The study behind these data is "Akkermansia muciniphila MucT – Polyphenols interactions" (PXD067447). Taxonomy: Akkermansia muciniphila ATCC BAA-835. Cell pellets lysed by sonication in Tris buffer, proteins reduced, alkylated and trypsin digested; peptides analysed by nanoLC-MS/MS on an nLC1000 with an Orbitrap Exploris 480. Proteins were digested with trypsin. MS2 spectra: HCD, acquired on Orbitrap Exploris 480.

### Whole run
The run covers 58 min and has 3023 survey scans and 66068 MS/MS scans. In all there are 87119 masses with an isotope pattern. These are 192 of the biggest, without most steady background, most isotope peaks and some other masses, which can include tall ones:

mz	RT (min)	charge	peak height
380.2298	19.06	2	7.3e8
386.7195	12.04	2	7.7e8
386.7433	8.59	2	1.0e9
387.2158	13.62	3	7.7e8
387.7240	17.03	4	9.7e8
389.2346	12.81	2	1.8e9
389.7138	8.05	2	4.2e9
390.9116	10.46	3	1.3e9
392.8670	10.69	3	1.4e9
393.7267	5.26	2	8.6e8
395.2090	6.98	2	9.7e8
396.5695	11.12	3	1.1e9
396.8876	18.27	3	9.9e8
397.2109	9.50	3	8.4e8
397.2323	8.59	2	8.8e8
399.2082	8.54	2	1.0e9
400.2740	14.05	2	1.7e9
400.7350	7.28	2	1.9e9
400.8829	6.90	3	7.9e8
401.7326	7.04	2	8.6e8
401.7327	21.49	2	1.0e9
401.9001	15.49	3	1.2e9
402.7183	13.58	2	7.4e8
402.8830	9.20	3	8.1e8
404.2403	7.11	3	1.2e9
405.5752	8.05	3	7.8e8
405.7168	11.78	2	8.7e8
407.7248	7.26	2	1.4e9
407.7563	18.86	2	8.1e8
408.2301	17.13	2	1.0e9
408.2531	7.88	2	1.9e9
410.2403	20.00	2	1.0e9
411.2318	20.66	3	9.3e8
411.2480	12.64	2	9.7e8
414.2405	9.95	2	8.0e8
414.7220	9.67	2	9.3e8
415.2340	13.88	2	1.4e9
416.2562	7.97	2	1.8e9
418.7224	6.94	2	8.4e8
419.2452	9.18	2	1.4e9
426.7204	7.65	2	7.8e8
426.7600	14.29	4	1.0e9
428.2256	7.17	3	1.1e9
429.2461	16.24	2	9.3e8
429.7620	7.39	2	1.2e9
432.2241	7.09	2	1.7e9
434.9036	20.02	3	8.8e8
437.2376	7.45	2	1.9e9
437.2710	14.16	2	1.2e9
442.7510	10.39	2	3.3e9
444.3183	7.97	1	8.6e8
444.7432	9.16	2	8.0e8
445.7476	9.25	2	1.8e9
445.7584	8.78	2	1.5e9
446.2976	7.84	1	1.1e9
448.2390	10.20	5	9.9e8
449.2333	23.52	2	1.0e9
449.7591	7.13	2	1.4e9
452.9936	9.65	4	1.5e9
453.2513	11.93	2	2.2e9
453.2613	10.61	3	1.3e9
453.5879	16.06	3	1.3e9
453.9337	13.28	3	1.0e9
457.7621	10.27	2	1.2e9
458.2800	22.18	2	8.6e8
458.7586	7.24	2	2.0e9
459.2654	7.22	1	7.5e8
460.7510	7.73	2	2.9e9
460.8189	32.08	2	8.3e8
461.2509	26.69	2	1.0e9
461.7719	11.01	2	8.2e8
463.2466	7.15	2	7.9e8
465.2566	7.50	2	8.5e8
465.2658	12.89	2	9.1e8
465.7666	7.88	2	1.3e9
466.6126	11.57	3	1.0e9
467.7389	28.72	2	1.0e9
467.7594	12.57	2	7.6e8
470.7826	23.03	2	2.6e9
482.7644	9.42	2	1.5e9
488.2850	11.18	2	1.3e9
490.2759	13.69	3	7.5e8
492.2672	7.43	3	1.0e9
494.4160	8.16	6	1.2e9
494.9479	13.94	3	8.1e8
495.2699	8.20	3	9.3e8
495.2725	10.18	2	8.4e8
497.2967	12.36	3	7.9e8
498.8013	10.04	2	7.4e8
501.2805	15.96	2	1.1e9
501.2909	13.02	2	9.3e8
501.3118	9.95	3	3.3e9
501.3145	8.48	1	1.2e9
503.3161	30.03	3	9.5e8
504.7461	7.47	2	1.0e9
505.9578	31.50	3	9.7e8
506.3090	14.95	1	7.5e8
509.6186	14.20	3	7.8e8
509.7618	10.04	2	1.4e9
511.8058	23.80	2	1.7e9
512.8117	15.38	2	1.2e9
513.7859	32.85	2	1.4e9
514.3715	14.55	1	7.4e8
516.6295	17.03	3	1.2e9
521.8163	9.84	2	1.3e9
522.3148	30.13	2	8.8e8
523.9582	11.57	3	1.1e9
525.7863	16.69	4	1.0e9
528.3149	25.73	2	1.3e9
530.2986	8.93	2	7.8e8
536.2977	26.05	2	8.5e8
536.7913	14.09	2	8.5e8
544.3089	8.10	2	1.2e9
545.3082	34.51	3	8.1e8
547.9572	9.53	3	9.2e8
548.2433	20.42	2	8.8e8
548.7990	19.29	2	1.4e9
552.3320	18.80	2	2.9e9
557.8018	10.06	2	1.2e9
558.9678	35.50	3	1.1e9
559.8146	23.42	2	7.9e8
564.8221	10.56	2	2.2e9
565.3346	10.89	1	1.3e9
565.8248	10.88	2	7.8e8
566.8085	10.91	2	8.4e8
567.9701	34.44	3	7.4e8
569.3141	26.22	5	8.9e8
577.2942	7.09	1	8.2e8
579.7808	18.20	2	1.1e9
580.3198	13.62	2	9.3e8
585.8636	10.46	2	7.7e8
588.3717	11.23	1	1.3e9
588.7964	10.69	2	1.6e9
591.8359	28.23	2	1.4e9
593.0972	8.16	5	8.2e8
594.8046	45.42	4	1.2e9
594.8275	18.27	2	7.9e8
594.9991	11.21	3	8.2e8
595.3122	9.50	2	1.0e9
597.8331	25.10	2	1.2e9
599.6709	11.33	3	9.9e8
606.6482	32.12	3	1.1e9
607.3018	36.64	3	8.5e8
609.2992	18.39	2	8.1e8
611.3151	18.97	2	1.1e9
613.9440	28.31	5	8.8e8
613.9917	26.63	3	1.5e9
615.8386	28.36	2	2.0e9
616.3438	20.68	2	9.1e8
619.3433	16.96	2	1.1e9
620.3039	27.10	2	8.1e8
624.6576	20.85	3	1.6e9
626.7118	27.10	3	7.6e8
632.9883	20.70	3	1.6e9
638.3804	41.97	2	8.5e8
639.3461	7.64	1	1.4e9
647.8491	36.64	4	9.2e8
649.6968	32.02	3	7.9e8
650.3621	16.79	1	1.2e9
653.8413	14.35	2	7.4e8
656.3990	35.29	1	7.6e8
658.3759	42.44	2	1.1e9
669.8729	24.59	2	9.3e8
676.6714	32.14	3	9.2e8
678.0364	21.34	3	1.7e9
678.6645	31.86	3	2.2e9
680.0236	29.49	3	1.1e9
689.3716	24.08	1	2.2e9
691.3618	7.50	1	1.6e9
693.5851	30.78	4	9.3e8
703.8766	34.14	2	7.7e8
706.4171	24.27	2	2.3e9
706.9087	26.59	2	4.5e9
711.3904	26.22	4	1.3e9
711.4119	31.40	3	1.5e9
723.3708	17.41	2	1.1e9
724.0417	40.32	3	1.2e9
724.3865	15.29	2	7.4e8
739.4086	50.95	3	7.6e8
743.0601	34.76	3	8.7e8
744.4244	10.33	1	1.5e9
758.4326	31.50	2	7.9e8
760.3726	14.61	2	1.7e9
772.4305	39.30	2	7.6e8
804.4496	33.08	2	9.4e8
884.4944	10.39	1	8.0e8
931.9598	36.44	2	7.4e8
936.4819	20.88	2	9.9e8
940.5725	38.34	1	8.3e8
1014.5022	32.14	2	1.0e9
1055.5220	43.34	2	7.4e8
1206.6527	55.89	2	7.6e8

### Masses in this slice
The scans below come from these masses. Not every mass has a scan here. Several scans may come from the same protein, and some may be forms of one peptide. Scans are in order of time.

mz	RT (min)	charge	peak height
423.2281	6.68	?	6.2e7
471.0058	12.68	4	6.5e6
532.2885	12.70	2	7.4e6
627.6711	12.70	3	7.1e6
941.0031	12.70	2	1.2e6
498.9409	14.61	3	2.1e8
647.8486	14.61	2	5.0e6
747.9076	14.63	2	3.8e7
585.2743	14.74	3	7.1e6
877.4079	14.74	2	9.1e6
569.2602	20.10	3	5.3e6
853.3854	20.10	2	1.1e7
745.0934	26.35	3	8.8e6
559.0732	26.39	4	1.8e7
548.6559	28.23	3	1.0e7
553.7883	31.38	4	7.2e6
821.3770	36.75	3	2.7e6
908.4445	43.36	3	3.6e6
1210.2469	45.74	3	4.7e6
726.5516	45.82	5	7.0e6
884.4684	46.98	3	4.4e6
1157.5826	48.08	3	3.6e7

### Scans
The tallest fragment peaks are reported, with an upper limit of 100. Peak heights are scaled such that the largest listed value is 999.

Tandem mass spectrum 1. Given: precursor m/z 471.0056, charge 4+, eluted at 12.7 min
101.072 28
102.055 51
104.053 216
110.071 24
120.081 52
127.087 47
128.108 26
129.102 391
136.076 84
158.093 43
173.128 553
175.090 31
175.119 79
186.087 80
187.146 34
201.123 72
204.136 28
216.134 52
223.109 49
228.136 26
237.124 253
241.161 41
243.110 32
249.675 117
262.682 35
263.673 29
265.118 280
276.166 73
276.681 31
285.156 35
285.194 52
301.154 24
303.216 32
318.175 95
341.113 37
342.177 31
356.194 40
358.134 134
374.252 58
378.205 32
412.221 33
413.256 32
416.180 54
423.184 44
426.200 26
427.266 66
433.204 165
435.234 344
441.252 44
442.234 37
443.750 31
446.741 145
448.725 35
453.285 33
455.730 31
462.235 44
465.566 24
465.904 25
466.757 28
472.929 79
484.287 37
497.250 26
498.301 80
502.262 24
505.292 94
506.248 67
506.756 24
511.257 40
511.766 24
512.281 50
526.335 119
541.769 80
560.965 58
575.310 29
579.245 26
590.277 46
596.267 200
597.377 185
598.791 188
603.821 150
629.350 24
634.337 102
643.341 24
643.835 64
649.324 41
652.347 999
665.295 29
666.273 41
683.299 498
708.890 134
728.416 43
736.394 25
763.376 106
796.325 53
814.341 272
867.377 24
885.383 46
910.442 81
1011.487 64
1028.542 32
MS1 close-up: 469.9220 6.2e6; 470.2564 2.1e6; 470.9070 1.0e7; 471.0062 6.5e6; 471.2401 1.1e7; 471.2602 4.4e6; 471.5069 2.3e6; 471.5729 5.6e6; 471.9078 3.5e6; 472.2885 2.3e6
Match: SITYLPGKEPHPRETR
Posterior probability: 98%
Runners-up: none
Source protein: NADH dehydrogenase (Quinone) (Amuc_1612, B2ULY8)
Annotated peaks: y11++ = 652.347; a2+ = 173.128; y11+++ = 435.234; y10++ = 603.821; y7++ = 446.741; y12++ = 708.890; imm(Y) = 136.076; y12+++ = 472.929; y1+ = 175.119; y2+ = 276.166; b2+ = 201.123; y11-NH3++ = 643.835; y14+++ = 560.965; imm(E) = 102.055; y1-NH3+ = 158.093; int(PGKE) = 412.221; int(ITY) = 378.205; y9++ = 575.310; y8-H2O++ = 502.262; imm(H) = 110.071; y11-H2O++ = 643.341
Further peaks fit a co-eluting peptide: IKGQVAMSYDNGK [z=3] - y2+ = 204.136; y3+ = 318.175; b4+ = 427.266; y4+ = 433.204; b5+ = 526.335; y5+ = 596.267; y6+ = 683.299; b7+ = 728.416; y7+ = 814.341

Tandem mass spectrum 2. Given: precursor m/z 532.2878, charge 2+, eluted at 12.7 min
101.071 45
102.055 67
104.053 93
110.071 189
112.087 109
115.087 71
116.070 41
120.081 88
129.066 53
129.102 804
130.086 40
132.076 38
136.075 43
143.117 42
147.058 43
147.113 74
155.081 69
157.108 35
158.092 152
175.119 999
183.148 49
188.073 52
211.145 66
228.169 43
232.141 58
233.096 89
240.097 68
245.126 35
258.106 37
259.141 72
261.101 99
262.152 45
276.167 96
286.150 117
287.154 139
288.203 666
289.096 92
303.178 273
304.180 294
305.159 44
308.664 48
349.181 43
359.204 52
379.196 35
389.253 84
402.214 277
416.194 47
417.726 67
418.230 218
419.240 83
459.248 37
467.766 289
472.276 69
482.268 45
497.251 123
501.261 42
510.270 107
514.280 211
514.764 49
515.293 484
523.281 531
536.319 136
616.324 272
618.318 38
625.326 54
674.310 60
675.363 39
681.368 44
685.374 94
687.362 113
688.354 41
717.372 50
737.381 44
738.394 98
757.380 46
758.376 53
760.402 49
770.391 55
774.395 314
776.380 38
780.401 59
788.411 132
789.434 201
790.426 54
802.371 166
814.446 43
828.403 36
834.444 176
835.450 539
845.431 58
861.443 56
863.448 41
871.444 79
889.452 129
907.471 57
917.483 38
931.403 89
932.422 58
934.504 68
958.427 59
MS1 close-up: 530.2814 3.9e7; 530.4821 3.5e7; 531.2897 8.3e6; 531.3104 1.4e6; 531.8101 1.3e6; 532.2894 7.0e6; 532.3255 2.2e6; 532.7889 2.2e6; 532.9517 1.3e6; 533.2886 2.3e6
Match: EQNRFLTR
Posterior probability: 99%
Runners-up: none
Source protein: NADH dehydrogenase (Quinone) (Amuc_1612, B2ULY8)
Annotated peaks: y1+ = 175.119; precursor-H2O++ = 523.281; y7++ = 467.766; y6-NH3+ = 789.434; y1-NH3+ = 158.092; y4+ = 536.319; b6+ = 788.411; b7+ = 889.452; imm(R-NH3) = 112.087; y2+ = 276.167; imm(F) = 120.081; y3+ = 389.253; b7-H2O+ = 871.444; y2-NH3+ = 259.141; b2-H2O+ = 240.097; a1+ = 102.055; b6-H2O+ = 770.391; imm(Q) = 101.071; y7-NH3+ = 917.483; b2+ = 258.106; y7-NH3++ = 459.248; y1-H2O+ = 157.108

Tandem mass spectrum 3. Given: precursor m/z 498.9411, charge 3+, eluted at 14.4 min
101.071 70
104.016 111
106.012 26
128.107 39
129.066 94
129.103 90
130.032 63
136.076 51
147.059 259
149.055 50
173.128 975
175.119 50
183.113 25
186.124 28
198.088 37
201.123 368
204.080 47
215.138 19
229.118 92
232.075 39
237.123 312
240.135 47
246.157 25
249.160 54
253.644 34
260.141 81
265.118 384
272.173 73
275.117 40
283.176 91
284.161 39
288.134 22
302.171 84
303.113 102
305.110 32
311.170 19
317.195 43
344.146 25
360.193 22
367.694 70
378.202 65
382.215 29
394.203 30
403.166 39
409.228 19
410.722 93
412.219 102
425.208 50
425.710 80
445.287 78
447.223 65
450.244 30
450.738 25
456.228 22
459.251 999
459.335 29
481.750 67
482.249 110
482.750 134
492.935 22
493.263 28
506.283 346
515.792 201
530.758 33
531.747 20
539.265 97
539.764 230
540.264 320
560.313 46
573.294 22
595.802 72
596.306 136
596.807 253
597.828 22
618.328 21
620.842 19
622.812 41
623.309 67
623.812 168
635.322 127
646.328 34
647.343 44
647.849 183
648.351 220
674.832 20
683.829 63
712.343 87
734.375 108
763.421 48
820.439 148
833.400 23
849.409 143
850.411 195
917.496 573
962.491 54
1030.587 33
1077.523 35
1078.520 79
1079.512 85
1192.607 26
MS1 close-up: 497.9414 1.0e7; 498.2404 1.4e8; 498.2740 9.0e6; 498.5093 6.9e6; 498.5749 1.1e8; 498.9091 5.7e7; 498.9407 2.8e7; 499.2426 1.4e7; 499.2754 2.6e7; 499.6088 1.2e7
Compared with scan 1, this peptide measures about 386.19 Da lighter. The peaks in common include scan 1's b2+ and y1+. Moved by the same mass, divided by the ion's charge: that scan's y7++ to 253.644 (y4++ here), y9++ to 382.215 (y6++ here), y10++ to 410.722 (y7++ here), y11++ to 459.251 (y8++ here), y12++ to 515.792 (y9++ here).
Match: SITYLPGKEPHPR
Posterior probability: 99%
Runners-up: none
Source protein: NADH dehydrogenase (Quinone) (Amuc_1612, B2ULY8)
Annotated peaks: y8++ = 459.251; a2+ = 173.128; y8+ = 917.496; int(TY) = 265.118; b2+ = 201.123; y4+ = 506.283; int(TY-CO) = 237.123; y11++ isotope = 648.351; y9++ = 515.792; y11++ = 647.849; y7+ = 820.439; y5+ = 635.322; int(PGKE) = 412.219; y7++ = 410.722; int(PGK) = 283.176; b3+ = 302.171; y2+ = 272.173; int(ITY) = 378.202; b4-H2O+ = 447.223; imm(Y) = 136.076; y1+ = 175.119; y6+ = 763.421; b5-H2O+ = 560.313; b3-H2O+ = 284.161; int(PGKEPH) = 646.328; y4++ = 253.644; y9+ = 1030.587; y8-H2O++ = 450.244; y6++ = 382.215; precursor-NH3+++ = 493.263; int(GK) = 186.124; y8-NH3++ = 450.738; b2-H2O+ = 183.113; precursor-H2O+++ = 492.935; int(ITY-H2O) = 360.193; int(IT) = 215.138; y3+ = 409.228

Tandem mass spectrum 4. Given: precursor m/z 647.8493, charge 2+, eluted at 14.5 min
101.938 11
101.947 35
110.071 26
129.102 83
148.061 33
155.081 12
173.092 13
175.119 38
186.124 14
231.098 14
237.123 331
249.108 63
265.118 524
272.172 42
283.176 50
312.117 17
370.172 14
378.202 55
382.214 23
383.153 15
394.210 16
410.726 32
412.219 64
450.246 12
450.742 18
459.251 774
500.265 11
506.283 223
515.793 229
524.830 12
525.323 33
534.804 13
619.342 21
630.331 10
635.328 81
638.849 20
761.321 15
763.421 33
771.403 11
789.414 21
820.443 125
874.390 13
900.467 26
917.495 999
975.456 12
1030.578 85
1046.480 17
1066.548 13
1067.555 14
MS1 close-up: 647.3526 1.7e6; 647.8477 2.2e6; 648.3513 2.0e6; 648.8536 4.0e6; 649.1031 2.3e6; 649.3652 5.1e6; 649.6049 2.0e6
Against scan 3, the neutral mass is about 200.12 Da lighter. The two peak together, so the shorter may have broken off the longer in the ion source. Shared peaks include that scan's y6+, y6++, y7+, y7++, y8+, y8++, y9+ and y9++.
Match: TYLPGKEPHPR
Posterior probability: 99%
Runners-up: none
Source protein: NADH dehydrogenase (Quinone) (Amuc_1612, B2ULY8)
Annotated peaks: y8+ = 917.495; y8++ = 459.251; b2+ = 265.118; a2+ = 237.123; y9++ = 515.793; y4+ = 506.283; y7+ = 820.443; y9+ = 1030.578; y5+ = 635.328; int(PGKE) = 412.219; b3+ = 378.202; int(PGK) = 283.176; y2+ = 272.172; y1+ = 175.119; y6+ = 763.421; y7++ = 410.726; y8-NH3+ = 900.467; imm(H) = 110.071; y6++ = 382.214; b7+ = 789.414; precursor-H2O++ = 638.849; y8-NH3++ = 450.742; int(GK) = 186.124; y8-H2O++ = 450.246; int(PG) = 155.081; b7-H2O+ = 771.403

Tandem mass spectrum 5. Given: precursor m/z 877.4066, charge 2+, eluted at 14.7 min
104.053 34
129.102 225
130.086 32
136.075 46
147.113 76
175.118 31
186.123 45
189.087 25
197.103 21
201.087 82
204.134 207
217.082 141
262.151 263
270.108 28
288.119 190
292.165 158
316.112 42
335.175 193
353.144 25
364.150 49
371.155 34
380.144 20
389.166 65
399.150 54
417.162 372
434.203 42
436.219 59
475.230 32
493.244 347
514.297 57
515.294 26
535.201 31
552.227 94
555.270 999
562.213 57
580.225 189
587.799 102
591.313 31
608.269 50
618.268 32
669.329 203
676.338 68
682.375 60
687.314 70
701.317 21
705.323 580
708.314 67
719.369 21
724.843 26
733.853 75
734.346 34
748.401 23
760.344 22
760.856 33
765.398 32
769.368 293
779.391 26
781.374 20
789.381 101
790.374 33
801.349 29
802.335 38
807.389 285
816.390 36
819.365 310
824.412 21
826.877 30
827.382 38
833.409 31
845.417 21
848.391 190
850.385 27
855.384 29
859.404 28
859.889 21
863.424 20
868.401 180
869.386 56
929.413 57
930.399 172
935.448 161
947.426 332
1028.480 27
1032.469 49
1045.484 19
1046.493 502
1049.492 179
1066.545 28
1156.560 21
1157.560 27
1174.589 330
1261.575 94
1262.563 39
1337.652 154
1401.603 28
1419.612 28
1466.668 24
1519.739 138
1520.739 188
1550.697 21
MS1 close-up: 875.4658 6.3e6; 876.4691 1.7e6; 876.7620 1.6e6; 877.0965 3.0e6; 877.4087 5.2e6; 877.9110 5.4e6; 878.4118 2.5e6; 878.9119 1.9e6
Match: TDAEYKVQNPDGTMGK
Posterior probability: 99%
Runners-up: none
Source protein: NADH dehydrogenase (Quinone) (Amuc_1612, B2ULY8)
Annotated peaks: y7+ = 705.323; y10+ = 1046.493; b4+ = 417.162; y5+ = 493.244; y9+ = 947.426; y11+ = 1174.589; y8+ = 819.365; y14++ = 769.368; b7+ = 807.389; y1-H2O+ = 129.102; y2+ = 204.134; y12++ = 669.329; y3+ = 335.175; b3+ = 288.119; b5+ = 580.225; precursor-H2O++ = 868.401; b9+ = 1049.492; y9-NH3+ = 930.399; b8+ = 935.448; int(YK) = 292.165; y12+ = 1337.652; b2+ = 217.082; y11++ = 587.799; b7-H2O+ = 789.381; b11+ = 1261.575; a5+ = 552.227; int(AE) = 201.087; y1+ = 147.113; y13++ = 733.853; y7-H2O+ = 687.314; b6+ = 708.314; a4+ = 389.166; y4+ = 436.219; b5-H2O+ = 562.213; y9-H2O+ = 929.413; b4-H2O+ = 399.150; y6+ = 608.269; b9-NH3+ = 1032.469; int(AEY) = 364.150; imm(Y) = 136.075; y2-H2O+ = 186.123; int(DAE) = 316.112; y15++ isotope = 827.382; y8-NH3+ = 802.335; int(PDGT) = 371.155; imm(M) = 104.053; y14-NH3++ = 760.856; y5-H2O+ = 475.230; y1-NH3+ = 130.086; y15++ = 826.877; y8-H2O+ = 801.349; b3-H2O+ = 270.108; y11-NH3+ = 1157.560; y10-H2O+ = 1028.480; y13-H2O++ = 724.843; a7+ = 779.391; a2+ = 189.087; b13-H2O++ = 701.317

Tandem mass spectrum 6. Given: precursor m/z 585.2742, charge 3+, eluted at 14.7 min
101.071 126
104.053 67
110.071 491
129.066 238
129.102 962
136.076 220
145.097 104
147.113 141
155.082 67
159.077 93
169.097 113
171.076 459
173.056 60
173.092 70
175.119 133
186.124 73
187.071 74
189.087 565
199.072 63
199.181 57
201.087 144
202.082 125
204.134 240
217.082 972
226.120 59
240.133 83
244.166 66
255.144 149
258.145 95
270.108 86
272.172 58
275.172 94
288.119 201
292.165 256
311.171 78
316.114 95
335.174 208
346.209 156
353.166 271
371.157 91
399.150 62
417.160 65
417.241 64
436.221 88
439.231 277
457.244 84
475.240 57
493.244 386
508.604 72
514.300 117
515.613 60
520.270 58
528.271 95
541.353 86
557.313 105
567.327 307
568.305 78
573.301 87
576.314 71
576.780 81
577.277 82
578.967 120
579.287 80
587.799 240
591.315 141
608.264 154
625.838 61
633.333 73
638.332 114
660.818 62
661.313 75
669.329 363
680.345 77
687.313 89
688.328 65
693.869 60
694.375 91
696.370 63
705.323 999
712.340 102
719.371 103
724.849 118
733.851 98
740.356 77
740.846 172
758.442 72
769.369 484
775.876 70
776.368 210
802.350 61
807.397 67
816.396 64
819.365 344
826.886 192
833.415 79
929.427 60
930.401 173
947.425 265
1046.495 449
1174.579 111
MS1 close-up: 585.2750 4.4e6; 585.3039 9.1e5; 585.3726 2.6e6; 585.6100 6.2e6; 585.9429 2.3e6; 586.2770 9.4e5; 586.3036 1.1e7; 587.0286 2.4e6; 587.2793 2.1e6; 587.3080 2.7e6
The same neutral mass as scan 5, in a different charge state and at about the same time. The peaks in common include that scan's y9+, y10+, y11+, y11++, y12++, y13++, y14++ and y15++.
Match: TDAEYKVQNPDGTMGK
Posterior probability: 99%
Runners-up: none
Source protein: NADH dehydrogenase (Quinone) (Amuc_1612, B2ULY8)
Annotated peaks: y7+ = 705.323; b2+ = 217.082; y1-H2O+ = 129.102; a2+ = 189.087; y14++ = 769.369; y10+ = 1046.495; y5+ = 493.244; y12++ = 669.329; y8+ = 819.365; int(VQNP) = 439.231; y7++ = 353.166; y9+ = 947.425; int(YK) = 292.165; y2+ = 204.134; y11++ = 587.799; imm(Y) = 136.076; y3+ = 335.174; b3+ = 288.119; y15++ = 826.886; y9-NH3+ = 930.401; int(AE) = 201.087; y1+ = 147.113; imm(Q) = 101.071; y13-H2O++ = 724.849; y11+ = 1174.579; y13++ = 733.851; int(DAE) = 316.114; int(GT) = 159.077; int(PDGT) = 371.157; y7-H2O+ = 687.313; y4+ = 436.221; b3-H2O+ = 270.108; y11-NH3++ = 579.287; int(DA) = 187.071; y2-H2O+ = 186.124; int(AE-CO) = 173.092; imm(M) = 104.053; b4+ = 417.160; b2-H2O+ = 199.072; y12-NH3++ = 660.818; b4-H2O+ = 399.150; int(DG) = 173.056

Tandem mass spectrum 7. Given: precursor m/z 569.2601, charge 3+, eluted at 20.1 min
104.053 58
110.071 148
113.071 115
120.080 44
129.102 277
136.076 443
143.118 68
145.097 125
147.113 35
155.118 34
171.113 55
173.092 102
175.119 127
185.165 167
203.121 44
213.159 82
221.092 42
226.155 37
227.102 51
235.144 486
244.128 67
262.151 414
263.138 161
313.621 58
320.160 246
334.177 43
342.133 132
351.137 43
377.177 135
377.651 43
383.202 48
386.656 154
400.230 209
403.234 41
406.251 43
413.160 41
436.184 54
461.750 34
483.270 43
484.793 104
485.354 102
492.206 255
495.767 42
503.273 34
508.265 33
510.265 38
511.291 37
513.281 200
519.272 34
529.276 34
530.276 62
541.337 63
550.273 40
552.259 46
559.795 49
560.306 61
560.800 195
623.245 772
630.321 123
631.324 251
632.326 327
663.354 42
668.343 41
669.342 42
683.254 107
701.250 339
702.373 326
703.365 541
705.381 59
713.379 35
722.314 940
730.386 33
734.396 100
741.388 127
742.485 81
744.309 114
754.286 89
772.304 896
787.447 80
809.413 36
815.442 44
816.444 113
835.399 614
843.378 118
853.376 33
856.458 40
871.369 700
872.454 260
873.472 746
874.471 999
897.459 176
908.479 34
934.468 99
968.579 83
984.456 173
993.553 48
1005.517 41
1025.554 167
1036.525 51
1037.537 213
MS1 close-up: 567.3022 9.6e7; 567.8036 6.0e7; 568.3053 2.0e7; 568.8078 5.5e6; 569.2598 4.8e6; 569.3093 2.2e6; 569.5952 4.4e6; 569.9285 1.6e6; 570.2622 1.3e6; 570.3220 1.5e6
Match: HGSMSGSGAVIVMDDSR
Posterior probability: 99%
Runners-up: none
Source protein: NADH dehydrogenase (Quinone) (Amuc_1612, B2ULY8)
Annotated peaks: y6+ = 722.314; b9+ = 772.304; y5+ = 623.245; b10+ = 871.369; y7+ = 835.399; y2+ = 262.151; y4+ = 492.206; b11+ = 984.456; b9++ = 386.656; imm(H) = 110.071; y3+ = 377.177; b8-H2O++ = 342.133; y1+ = 175.119; a10+ = 843.378; a9+ = 744.309; b8-H2O+ = 683.254; y8+ = 934.468; b7-H2O++ = 313.621; imm(M) = 104.053; b9-H2O++ = 377.651; b8++ = 351.137; b4+ = 413.160

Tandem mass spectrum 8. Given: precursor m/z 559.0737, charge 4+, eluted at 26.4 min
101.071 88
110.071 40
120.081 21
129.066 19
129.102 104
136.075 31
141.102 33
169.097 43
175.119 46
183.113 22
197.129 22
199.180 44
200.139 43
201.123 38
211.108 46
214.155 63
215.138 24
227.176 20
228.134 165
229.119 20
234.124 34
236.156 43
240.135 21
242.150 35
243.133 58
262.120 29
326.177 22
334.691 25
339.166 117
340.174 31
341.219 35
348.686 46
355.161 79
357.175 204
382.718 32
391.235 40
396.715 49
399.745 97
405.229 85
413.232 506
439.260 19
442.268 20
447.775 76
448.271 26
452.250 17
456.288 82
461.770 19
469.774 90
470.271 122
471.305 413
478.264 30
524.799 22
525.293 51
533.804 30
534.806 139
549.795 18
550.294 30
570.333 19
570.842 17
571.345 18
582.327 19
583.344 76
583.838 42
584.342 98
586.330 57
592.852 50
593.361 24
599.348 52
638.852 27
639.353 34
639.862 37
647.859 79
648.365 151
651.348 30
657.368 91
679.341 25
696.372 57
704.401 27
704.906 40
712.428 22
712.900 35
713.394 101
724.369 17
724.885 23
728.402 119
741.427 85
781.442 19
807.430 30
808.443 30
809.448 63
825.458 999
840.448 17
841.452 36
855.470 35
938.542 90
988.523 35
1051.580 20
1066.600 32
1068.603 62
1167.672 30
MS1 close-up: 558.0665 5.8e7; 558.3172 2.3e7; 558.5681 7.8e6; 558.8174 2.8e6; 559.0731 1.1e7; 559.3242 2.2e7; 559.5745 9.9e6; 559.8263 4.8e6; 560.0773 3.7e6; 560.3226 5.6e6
Match: KKDNLNLIEVQIPAADPAKR
Posterior probability: 99%
Runners-up: none
Source protein: Multifunctional fusion protein (secD, B2UL50)
Annotated peaks: y8+ = 825.458; y8++ = 413.232; y4+ = 471.305; int(EVQ) = 357.175; int(NL) = 228.134; b11++ = 648.365; b9++ = 534.806; y7+ = 728.402; int(EVQ-H2O) = 339.166; b2++ = 129.102; b6+ = 713.394; b10++ = 584.342; y6+ = 657.368; y9++ = 469.774; y9+ = 938.542; imm(Q) = 101.071; b7-NH3++ = 405.229; y12++ = 647.859; int(PAAD) = 355.161; int(QI-CO) = 214.155; b7-NH3+ = 809.448; b9+ = 1068.603; int(IE) = 243.133; y5+ = 586.330; b6-NH3+ = 696.372; b5+ = 599.348; y10-NH3++ = 525.293; y1+ = 175.119; int(EV-H2O) = 211.108; b6-NH3++ = 348.686; int(LI-CO) = 199.180; int(PA) = 169.097; int(AK) = 200.139; y4++ = 236.156; b12++ = 704.906; int(EV-CO) = 201.123; b11-NH3++ = 639.862; int(QI) = 242.150; int(LNL) = 341.219; y6-H2O+ = 639.353; int(PA-CO) = 141.102; y10+ = 1066.600; b10+ = 1167.672; y10++ = 533.804; y12-H2O++ = 638.852; y13++ = 704.401; int(IE-CO) = 215.138; y10-H2O++ = 524.799; int(PAA) = 240.135; b9-NH3+ = 1051.580; int(EV) = 229.119; int(LI) = 227.176; b8-NH3++ = 461.770; b5-NH3+ = 582.327

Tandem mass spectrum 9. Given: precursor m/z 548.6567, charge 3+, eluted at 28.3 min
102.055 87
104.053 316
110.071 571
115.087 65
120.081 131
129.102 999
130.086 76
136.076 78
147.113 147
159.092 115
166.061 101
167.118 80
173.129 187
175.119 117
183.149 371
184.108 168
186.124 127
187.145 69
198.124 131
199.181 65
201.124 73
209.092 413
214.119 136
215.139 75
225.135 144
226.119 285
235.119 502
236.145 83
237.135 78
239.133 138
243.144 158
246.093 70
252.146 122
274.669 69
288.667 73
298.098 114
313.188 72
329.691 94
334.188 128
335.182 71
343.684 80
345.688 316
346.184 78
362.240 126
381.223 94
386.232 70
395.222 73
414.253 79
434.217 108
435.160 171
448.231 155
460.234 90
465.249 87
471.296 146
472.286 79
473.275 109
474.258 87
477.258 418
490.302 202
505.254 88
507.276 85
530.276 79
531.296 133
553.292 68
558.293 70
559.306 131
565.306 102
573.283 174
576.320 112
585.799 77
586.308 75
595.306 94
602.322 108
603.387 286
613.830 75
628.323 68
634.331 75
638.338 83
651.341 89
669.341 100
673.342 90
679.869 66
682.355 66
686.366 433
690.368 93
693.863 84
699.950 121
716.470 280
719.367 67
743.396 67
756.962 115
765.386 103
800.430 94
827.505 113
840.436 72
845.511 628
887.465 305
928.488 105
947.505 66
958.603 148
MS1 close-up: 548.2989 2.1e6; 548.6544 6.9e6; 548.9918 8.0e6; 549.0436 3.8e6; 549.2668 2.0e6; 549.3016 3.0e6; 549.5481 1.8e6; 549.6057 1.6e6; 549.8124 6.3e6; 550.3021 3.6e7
Match: unidentified

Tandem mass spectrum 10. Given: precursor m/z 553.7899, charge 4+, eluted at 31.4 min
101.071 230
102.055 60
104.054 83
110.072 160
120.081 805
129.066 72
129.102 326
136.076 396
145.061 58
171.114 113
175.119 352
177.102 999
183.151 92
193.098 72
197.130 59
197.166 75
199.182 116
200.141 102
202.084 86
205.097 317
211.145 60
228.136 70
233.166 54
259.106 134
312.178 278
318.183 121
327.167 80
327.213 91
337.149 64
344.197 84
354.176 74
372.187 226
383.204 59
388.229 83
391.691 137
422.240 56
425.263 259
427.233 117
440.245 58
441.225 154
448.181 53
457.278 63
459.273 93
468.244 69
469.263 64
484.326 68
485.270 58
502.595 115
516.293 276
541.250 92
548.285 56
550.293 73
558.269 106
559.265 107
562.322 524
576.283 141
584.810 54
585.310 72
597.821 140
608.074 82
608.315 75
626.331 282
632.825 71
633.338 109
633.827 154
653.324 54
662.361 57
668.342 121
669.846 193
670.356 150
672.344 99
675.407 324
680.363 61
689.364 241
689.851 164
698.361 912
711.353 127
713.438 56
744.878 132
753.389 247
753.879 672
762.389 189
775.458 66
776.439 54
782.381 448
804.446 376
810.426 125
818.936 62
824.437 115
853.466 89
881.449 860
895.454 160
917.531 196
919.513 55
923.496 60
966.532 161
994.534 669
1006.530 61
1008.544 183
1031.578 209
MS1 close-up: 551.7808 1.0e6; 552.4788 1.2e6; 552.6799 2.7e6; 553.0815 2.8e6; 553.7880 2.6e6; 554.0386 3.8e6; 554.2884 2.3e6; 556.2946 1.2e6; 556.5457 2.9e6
Match: GFLGSNIQGSGYNLEIHLHR
Posterior probability: 99%
Runners-up: none
Source protein: NADH dehydrogenase (Quinone) (Amuc_1612, B2ULY8)
Annotated peaks: a2+ = 177.102; y12++ = 698.361; imm(F) = 120.081; y13-NH3++ = 753.879; y4+ = 562.322; imm(Y) = 136.076; y6+ = 804.446; y1+ = 175.119; y5+ = 675.407; b2+ = 205.097; y10++ = 626.331; y2+ = 312.178; y8++ = 516.293; y3+ = 425.263; y13-H2O++ = 753.389; b7+ = 689.364; imm(Q) = 101.071; int(LGSN) = 372.187; y8+ = 1031.578; y7+ = 917.531; y11++ = 669.846; y13++ = 762.389; y12-NH3++ = 689.851; imm(H) = 110.072; b6+ = 576.283; y9++ = 597.821; int(GSN) = 259.106; y14-NH3++ = 810.426; b3+ = 318.183; int(LG) = 171.114; b6-H2O+ = 558.269; int(NI-CO) = 200.141; b7-NH3+ = 672.344; y7++ = 459.273; int(SN) = 202.084; int(NI) = 228.136; y14++ = 818.936; imm(E) = 102.055; int(GS) = 145.061; a6+ = 548.285

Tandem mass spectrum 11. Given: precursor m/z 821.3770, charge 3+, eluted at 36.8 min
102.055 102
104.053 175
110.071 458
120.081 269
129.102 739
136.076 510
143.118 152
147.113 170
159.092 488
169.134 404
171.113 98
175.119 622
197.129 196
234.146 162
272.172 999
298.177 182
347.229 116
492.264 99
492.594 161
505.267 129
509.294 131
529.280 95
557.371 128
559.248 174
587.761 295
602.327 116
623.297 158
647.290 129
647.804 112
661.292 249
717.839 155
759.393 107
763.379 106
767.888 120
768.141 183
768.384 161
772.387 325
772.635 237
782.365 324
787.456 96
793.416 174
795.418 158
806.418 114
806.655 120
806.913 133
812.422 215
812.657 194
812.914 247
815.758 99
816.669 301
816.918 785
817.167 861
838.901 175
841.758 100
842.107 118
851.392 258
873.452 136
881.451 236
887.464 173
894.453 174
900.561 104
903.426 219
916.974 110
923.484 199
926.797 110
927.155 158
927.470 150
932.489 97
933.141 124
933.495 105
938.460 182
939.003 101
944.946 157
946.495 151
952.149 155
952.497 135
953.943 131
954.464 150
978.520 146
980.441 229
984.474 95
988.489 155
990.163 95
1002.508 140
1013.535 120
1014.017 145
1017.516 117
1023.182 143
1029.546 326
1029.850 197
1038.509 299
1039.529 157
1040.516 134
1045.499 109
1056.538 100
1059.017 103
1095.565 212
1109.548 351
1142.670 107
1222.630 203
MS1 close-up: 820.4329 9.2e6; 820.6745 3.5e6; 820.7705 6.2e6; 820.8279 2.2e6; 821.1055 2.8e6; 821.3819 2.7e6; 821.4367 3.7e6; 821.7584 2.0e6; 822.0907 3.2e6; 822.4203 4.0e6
Match: EGWNTSIDC(pam)YLADGGYEELKK
Posterior probability: 35%
Runners-up: none
Source protein: NADH dehydrogenase (Quinone) (Amuc_1612, B2ULY8), if the peptide is right
Annotated peaks: y1-H2O+ = 129.102; imm(Y) = 136.076; imm(W) = 159.092; y10+ = 1109.548; y9+ = 1038.509; y11+ = 1222.630; y8+ = 923.484; y1+ = 147.113; y18++ = 1045.499; a1+ = 102.055

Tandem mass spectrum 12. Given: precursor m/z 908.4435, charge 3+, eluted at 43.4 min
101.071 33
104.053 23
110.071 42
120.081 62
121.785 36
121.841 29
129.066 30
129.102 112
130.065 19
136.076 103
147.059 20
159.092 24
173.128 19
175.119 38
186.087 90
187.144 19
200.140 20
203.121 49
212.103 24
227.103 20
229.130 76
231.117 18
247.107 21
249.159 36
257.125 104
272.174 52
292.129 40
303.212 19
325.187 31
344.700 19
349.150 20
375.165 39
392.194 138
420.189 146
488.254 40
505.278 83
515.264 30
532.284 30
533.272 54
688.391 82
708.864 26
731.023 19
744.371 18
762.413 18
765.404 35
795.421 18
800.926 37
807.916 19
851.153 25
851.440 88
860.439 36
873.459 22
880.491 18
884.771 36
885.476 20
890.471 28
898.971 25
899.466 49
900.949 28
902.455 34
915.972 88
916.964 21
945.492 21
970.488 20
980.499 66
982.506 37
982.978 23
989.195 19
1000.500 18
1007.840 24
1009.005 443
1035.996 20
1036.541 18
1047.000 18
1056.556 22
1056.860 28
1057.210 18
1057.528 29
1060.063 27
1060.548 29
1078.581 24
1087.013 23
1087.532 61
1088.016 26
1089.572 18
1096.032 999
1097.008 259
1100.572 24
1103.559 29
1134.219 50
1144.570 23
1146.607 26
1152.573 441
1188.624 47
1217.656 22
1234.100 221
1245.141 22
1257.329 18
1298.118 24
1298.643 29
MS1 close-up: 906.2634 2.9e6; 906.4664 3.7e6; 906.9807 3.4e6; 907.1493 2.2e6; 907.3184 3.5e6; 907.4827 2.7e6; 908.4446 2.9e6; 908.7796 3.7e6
Match: GAGAYIC(pam)GEETALLNSLEGDRPYPR
Posterior probability: 90%
Runners-up: none
Source protein: NADH dehydrogenase (Quinone) (Amuc_1612, B2ULY8)
Annotated peaks: y19++ = 1096.032; y18++ = 1009.005; y20++ = 1152.573; y21++ = 1234.100; b5+ = 420.189; a5+ = 392.194; b4+ = 257.125; imm(Y) = 136.076; b3+ = 186.087; y16++ = 915.972; a6+ = 505.278; y5+ = 688.391; a4+ = 229.130; y17++ = 980.499; b6+ = 533.272; y2+ = 272.174; int(GAY) = 292.129; y1+ = 175.119; y14++ = 800.926; y7+ = 860.439; y13++ = 765.404; a2+ = 101.071; b2+ = 129.066; y4+ = 532.284; b6-H2O+ = 515.264; y12++ = 708.864; b21-NH3++ = 1088.016; y23++ = 1298.118; y19-H2O++ = 1087.013; y5++ = 344.700; y18-NH3++ = 1000.500

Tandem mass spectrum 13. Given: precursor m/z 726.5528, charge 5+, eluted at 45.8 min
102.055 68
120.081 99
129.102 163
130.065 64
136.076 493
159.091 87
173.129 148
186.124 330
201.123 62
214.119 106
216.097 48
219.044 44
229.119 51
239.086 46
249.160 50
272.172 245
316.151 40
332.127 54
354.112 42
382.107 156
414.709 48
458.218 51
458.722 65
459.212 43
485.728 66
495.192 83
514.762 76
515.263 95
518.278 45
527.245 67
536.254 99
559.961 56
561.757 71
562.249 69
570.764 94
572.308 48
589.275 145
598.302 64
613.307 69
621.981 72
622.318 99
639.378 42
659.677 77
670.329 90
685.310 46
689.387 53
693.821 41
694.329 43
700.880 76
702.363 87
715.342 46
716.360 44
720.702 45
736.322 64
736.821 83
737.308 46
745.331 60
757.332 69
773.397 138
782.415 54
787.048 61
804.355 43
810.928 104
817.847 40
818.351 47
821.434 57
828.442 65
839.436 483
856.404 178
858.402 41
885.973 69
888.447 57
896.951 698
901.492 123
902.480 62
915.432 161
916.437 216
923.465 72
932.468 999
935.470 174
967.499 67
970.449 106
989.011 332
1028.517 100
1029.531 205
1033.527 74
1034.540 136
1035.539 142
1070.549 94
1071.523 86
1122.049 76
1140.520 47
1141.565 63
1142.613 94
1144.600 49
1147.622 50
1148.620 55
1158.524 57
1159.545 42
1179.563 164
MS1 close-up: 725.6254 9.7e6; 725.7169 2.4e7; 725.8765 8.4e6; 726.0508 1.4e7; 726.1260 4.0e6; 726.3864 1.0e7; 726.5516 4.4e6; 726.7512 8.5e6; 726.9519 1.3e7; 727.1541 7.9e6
Match: NVNREGWNTSIDCYLADGGYEELKKALGMEPR
Posterior probability: 99%
Runners-up: none
Source protein: NADH dehydrogenase (Quinone) (Amuc_1612, B2ULY8)
Annotated peaks: y17++ = 932.468; y16++ = 896.951; imm(Y) = 136.076; y15++ = 839.436; y18++ = 989.011; a2+ = 186.124; y2+ = 272.172; b7+ = 856.404; y21++ = 1179.563; int(DCY) = 382.107; int(SI-CO) = 173.129; y5+ = 589.275; y7+ = 773.397; y8+ = 901.492; b8+ = 970.449; b2+ = 214.119; y14++ = 810.928; y17+++ isotope = 622.318; b9++ = 536.254; y19++ = 1070.549; b10-H2O++ = 570.764; b6+ = 670.329; imm(W) = 159.091; y6+ = 702.363; b13-NH3++ = 736.821; int(IDCY) = 495.192; y18+++ = 659.677; y12++ = 700.880; y20++ = 1122.049; y17-H2O++ = 923.465; y17+++ = 621.981; b5+ = 613.307; imm(E) = 102.055; b9-H2O++ = 527.245; b8++ = 485.728; y16+++ = 598.302; b13-H2O++ = 736.322; int(SI) = 201.123; b13++ = 745.331; b10+ = 1158.524; y16-NH3++ = 888.447; y15+++ = 559.961; int(IDC) = 332.127; y13++ = 782.415; int(ID) = 229.119; int(NT) = 216.097; b14-NH3++ = 818.351; b10-H2O+ = 1140.520; b12-NH3++ = 685.310; int(DC) = 219.044; b12++ isotope = 694.329; b12++ = 693.821; int(SID) = 316.151; b14-H2O++ = 817.847

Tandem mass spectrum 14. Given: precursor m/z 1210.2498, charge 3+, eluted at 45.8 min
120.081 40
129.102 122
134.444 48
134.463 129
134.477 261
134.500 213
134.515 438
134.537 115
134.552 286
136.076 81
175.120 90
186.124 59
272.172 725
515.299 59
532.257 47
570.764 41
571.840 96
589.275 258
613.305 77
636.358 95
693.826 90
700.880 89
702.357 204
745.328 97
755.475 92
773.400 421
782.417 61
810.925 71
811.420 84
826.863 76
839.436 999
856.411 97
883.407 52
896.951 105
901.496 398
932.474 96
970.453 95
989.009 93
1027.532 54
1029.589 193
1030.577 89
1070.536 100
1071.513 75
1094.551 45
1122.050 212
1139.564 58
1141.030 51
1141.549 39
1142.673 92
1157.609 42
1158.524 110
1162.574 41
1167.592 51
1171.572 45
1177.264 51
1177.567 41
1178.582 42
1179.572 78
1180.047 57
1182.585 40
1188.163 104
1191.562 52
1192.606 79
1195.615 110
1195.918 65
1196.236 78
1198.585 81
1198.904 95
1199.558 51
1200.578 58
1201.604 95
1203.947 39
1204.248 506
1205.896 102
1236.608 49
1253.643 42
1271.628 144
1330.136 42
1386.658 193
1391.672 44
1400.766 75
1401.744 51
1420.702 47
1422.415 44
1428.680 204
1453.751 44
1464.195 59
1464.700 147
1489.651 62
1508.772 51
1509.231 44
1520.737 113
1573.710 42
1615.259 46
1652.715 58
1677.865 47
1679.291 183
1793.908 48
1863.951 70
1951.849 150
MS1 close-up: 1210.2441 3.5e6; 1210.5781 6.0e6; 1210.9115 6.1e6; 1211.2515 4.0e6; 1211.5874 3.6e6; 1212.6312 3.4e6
Same neutral mass as scan 13, at another charge and at about the same time. Recurring here: scan 13's y14++, y15++, y16++, y17++, y18++, y19++, y20++ and y21++.
Match: NVNREGWNTSIDCYLADGGYEELKKALGMEPR
Posterior probability: 99%
Runners-up: none
Source protein: NADH dehydrogenase (Quinone) (Amuc_1612, B2ULY8)
Annotated peaks: y15++ = 839.436; y2+ = 272.172; precursor-H2O+++ = 1204.248; y7+ = 773.400; y8+ = 901.496; y5+ = 589.275; y20++ = 1122.050; y6+ = 702.357; b25++ = 1428.680; y9+ = 1029.589; b12+ = 1386.658; b30++ = 1679.291; b17+ = 1951.849; b26++ isotope = 1464.700; b11+ = 1271.628; b27++ = 1520.737; b10+ = 1158.524; y16++ = 896.951; y19++ = 1070.536; b13++ = 745.328; b7+ = 856.411; y10++ = 571.840; y17++ = 932.474; y11++ = 636.358; b8+ = 970.453; y18++ = 989.009; y10+ = 1142.673; b12++ = 693.826; y1+ = 175.120; y12++ = 700.880; y14++ isotope = 811.420; imm(Y) = 136.076; y21++ = 1179.572; b5+ = 613.305; b14++ = 826.863; b9+ = 1071.513; y12+ = 1400.766; y14++ = 810.925; y17+ = 1863.951; b13+ = 1489.651; y13++ = 782.417; b26++ = 1464.195; a2+ = 186.124; y9++ = 515.299; b14+ = 1652.715; b15++ = 883.407; y15+ = 1677.865; y4+ = 532.257; y24++ = 1330.136; b10-H2O++ = 570.764

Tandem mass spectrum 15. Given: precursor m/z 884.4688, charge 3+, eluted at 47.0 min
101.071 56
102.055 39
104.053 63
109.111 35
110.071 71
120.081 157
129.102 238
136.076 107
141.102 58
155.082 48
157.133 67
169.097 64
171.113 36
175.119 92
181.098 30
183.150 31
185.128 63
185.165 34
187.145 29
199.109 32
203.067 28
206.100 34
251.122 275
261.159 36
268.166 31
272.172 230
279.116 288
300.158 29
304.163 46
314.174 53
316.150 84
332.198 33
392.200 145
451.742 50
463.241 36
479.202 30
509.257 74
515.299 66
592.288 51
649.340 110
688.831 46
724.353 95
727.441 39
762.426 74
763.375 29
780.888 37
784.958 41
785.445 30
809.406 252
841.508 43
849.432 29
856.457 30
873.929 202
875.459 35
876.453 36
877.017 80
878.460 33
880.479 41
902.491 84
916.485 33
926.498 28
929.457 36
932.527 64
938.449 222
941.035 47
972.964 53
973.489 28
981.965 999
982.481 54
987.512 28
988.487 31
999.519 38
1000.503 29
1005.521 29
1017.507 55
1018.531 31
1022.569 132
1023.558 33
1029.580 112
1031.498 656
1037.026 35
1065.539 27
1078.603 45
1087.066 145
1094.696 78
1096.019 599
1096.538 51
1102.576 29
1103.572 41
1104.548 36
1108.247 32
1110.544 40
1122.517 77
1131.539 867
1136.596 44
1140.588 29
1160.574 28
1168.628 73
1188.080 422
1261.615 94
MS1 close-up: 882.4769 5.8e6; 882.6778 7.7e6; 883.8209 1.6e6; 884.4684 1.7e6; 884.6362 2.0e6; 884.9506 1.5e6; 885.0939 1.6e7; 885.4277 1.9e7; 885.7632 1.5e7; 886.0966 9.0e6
Match: SDLYEYQAIDGSSKGPVDLVLLLR
Posterior probability: 90%
Runners-up: none
Source protein: DUF805 domain-containing protein (Amuc_0450, B2UNH6)
Annotated peaks: y19++ = 1022.569; imm(Y) = 136.076; y1+ = 175.119; b3+ = 316.150; y17++ = 877.017; y10+ = 1094.696; y21++ = 1168.628; y18-NH3++ = 932.527; imm(Q) = 101.071; y18++ = 941.035; y15++ = 784.958; imm(E) = 102.055; y14++ = 727.441; precursor-H2O+++ = 878.460; b2+ = 203.067

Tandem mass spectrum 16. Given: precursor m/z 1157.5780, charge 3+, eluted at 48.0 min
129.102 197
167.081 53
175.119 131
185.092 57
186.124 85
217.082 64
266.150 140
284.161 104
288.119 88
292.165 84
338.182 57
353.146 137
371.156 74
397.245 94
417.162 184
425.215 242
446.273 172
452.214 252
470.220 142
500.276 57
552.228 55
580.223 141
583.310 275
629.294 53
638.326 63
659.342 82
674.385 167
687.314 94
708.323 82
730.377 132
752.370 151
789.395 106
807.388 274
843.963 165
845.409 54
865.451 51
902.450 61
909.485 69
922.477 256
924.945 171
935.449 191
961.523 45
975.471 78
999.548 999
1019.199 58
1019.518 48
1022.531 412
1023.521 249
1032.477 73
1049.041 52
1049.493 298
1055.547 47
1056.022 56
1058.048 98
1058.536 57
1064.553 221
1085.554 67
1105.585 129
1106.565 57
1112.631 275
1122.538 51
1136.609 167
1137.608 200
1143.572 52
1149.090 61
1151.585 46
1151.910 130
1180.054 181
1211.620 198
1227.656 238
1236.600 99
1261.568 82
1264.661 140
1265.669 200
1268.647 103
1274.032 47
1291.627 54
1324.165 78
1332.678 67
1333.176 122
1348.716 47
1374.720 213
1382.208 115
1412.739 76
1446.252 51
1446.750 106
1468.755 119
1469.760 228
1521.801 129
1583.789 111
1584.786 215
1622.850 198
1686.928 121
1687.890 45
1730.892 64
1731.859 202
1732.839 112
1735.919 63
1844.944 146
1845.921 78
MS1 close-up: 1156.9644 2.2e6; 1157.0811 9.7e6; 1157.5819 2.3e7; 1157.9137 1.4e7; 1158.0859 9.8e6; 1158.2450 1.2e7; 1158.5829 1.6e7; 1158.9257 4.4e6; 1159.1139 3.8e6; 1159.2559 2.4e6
Against scan 6, the neutral mass is about 1716.91 Da heavier. Recurring here: that scan's b2+, b3+ and b4+. Shifted by that mass, divided by the ion's charge: that scan's y7++ to 1211.620 (y22++ here), y11++ to 1446.252 (y26++ here).
Match: TDAEYKVQNPDGTMGKITFFDIPLDLDSIAR
Posterior probability: 99%
Runners-up: none
Source protein: NADH dehydrogenase (Quinone) (Amuc_1612, B2ULY8)
Annotated peaks: y9+ = 999.548; b9+ = 1049.493; y10+ = 1112.631; b7+ = 807.388; y11+ = 1227.656; y12+ = 1374.720; y14+ = 1622.850; y22++ = 1211.620; b8+ = 935.449; b4+ = 417.162; b21++ = 1180.054; y4+ = 446.273; b17++ = 924.945; y6+ = 674.385; b5+ = 580.223; y1+ = 175.119; precursor-NH3+++ = 1151.910; y20++ = 1105.585; y13+ = 1521.801; y24++ isotope = 1333.176; y25++ = 1382.208; y28-NH3++ = 1583.789; y26++ isotope = 1446.750; y23++ = 1268.647; b22++ = 1236.600; b3+ = 288.119; int(GK) = 186.124; int(YK) = 292.165; b11+ = 1261.568; b6+ = 708.323; y24-NH3++ = 1324.165; b18++ = 975.471; b9-NH3+ = 1032.477; y29+++ = 1085.554; y24++ = 1332.678; b2+ = 217.082; y15+ = 1735.919; y9++ = 500.276; a5+ = 552.228; y26++ = 1446.252; b20++ = 1122.538; precursor-H2O+++ = 1151.585
Further peaks fit a co-eluting peptide: ADPSVLFDGFQLTGLNNVSYR [z=2] - y2+ = 338.182; b4+ = 371.156; y3+ = 425.215; b6+ = 583.310; y5+ = 638.326; b7+ = 730.377; y6+ = 752.370; b8+ = 845.409; y7+ = 865.451; y8+ = 922.477; y9+ = 1023.521; y10+ = 1136.609; y11+ = 1264.661; y13+ = 1468.755

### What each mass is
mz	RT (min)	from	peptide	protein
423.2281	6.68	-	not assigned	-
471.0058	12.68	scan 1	SITYLPGKEPHPRETR	NADH dehydrogenase (Quinone) (B2ULY8)
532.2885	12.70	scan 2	EQNRFLTR	NADH dehydrogenase (Quinone) (B2ULY8)
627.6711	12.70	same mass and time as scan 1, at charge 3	SITYLPGKEPHPRETR	NADH dehydrogenase (Quinone) (B2ULY8)
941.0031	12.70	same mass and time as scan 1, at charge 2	SITYLPGKEPHPRETR	NADH dehydrogenase (Quinone) (B2ULY8)
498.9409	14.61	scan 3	SITYLPGKEPHPR	NADH dehydrogenase (Quinone) (B2ULY8)
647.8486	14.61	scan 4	TYLPGKEPHPR	NADH dehydrogenase (Quinone) (B2ULY8)
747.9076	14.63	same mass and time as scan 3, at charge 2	SITYLPGKEPHPR	NADH dehydrogenase (Quinone) (B2ULY8)
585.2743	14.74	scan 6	TDAEYKVQNPDGTMGK	NADH dehydrogenase (Quinone) (B2ULY8)
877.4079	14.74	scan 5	TDAEYKVQNPDGTMGK	NADH dehydrogenase (Quinone) (B2ULY8)
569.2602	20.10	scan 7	HGSMSGSGAVIVMDDSR	NADH dehydrogenase (Quinone) (B2ULY8)
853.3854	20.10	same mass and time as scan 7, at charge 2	HGSMSGSGAVIVMDDSR	NADH dehydrogenase (Quinone) (B2ULY8)
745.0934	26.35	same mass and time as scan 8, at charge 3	KKDNLNLIEVQIPAADPAKR	secD
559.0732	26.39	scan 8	KKDNLNLIEVQIPAADPAKR	secD
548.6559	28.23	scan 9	not assigned	-
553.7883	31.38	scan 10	GFLGSNIQGSGYNLEIHLHR	NADH dehydrogenase (Quinone) (B2ULY8)
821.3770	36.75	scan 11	EGWNTSIDC(pam)YLADGGYEELKK (only a guess)	NADH dehydrogenase (Quinone) (B2ULY8), if the peptide is right
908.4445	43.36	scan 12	GAGAYIC(pam)GEETALLNSLEGDRPYPR	NADH dehydrogenase (Quinone) (B2ULY8)
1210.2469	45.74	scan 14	NVNREGWNTSIDCYLADGGYEELKKALGMEPR	NADH dehydrogenase (Quinone) (B2ULY8)
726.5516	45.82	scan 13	NVNREGWNTSIDCYLADGGYEELKKALGMEPR	NADH dehydrogenase (Quinone) (B2ULY8)
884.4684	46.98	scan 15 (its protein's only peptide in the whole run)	SDLYEYQAIDGSSKGPVDLVLLLR	DUF805 domain-containing protein (B2UNH6) (rests on one peptide)
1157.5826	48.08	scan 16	TDAEYKVQNPDGTMGKITFFDIPLDLDSIAR	NADH dehydrogenase (Quinone) (B2ULY8)

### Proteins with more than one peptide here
- Scans 1, 2, 3, 4, 5, 6, 7, 10, 12, 13, 14 and 16: 10 peptides of NADH dehydrogenase (Quinone) (Amuc_1612, B2ULY8). These scans cover residues 2-17, 22-53, 158-202, 308-355 and 459-466 of its 466 residues. Scan 11 may belong here too.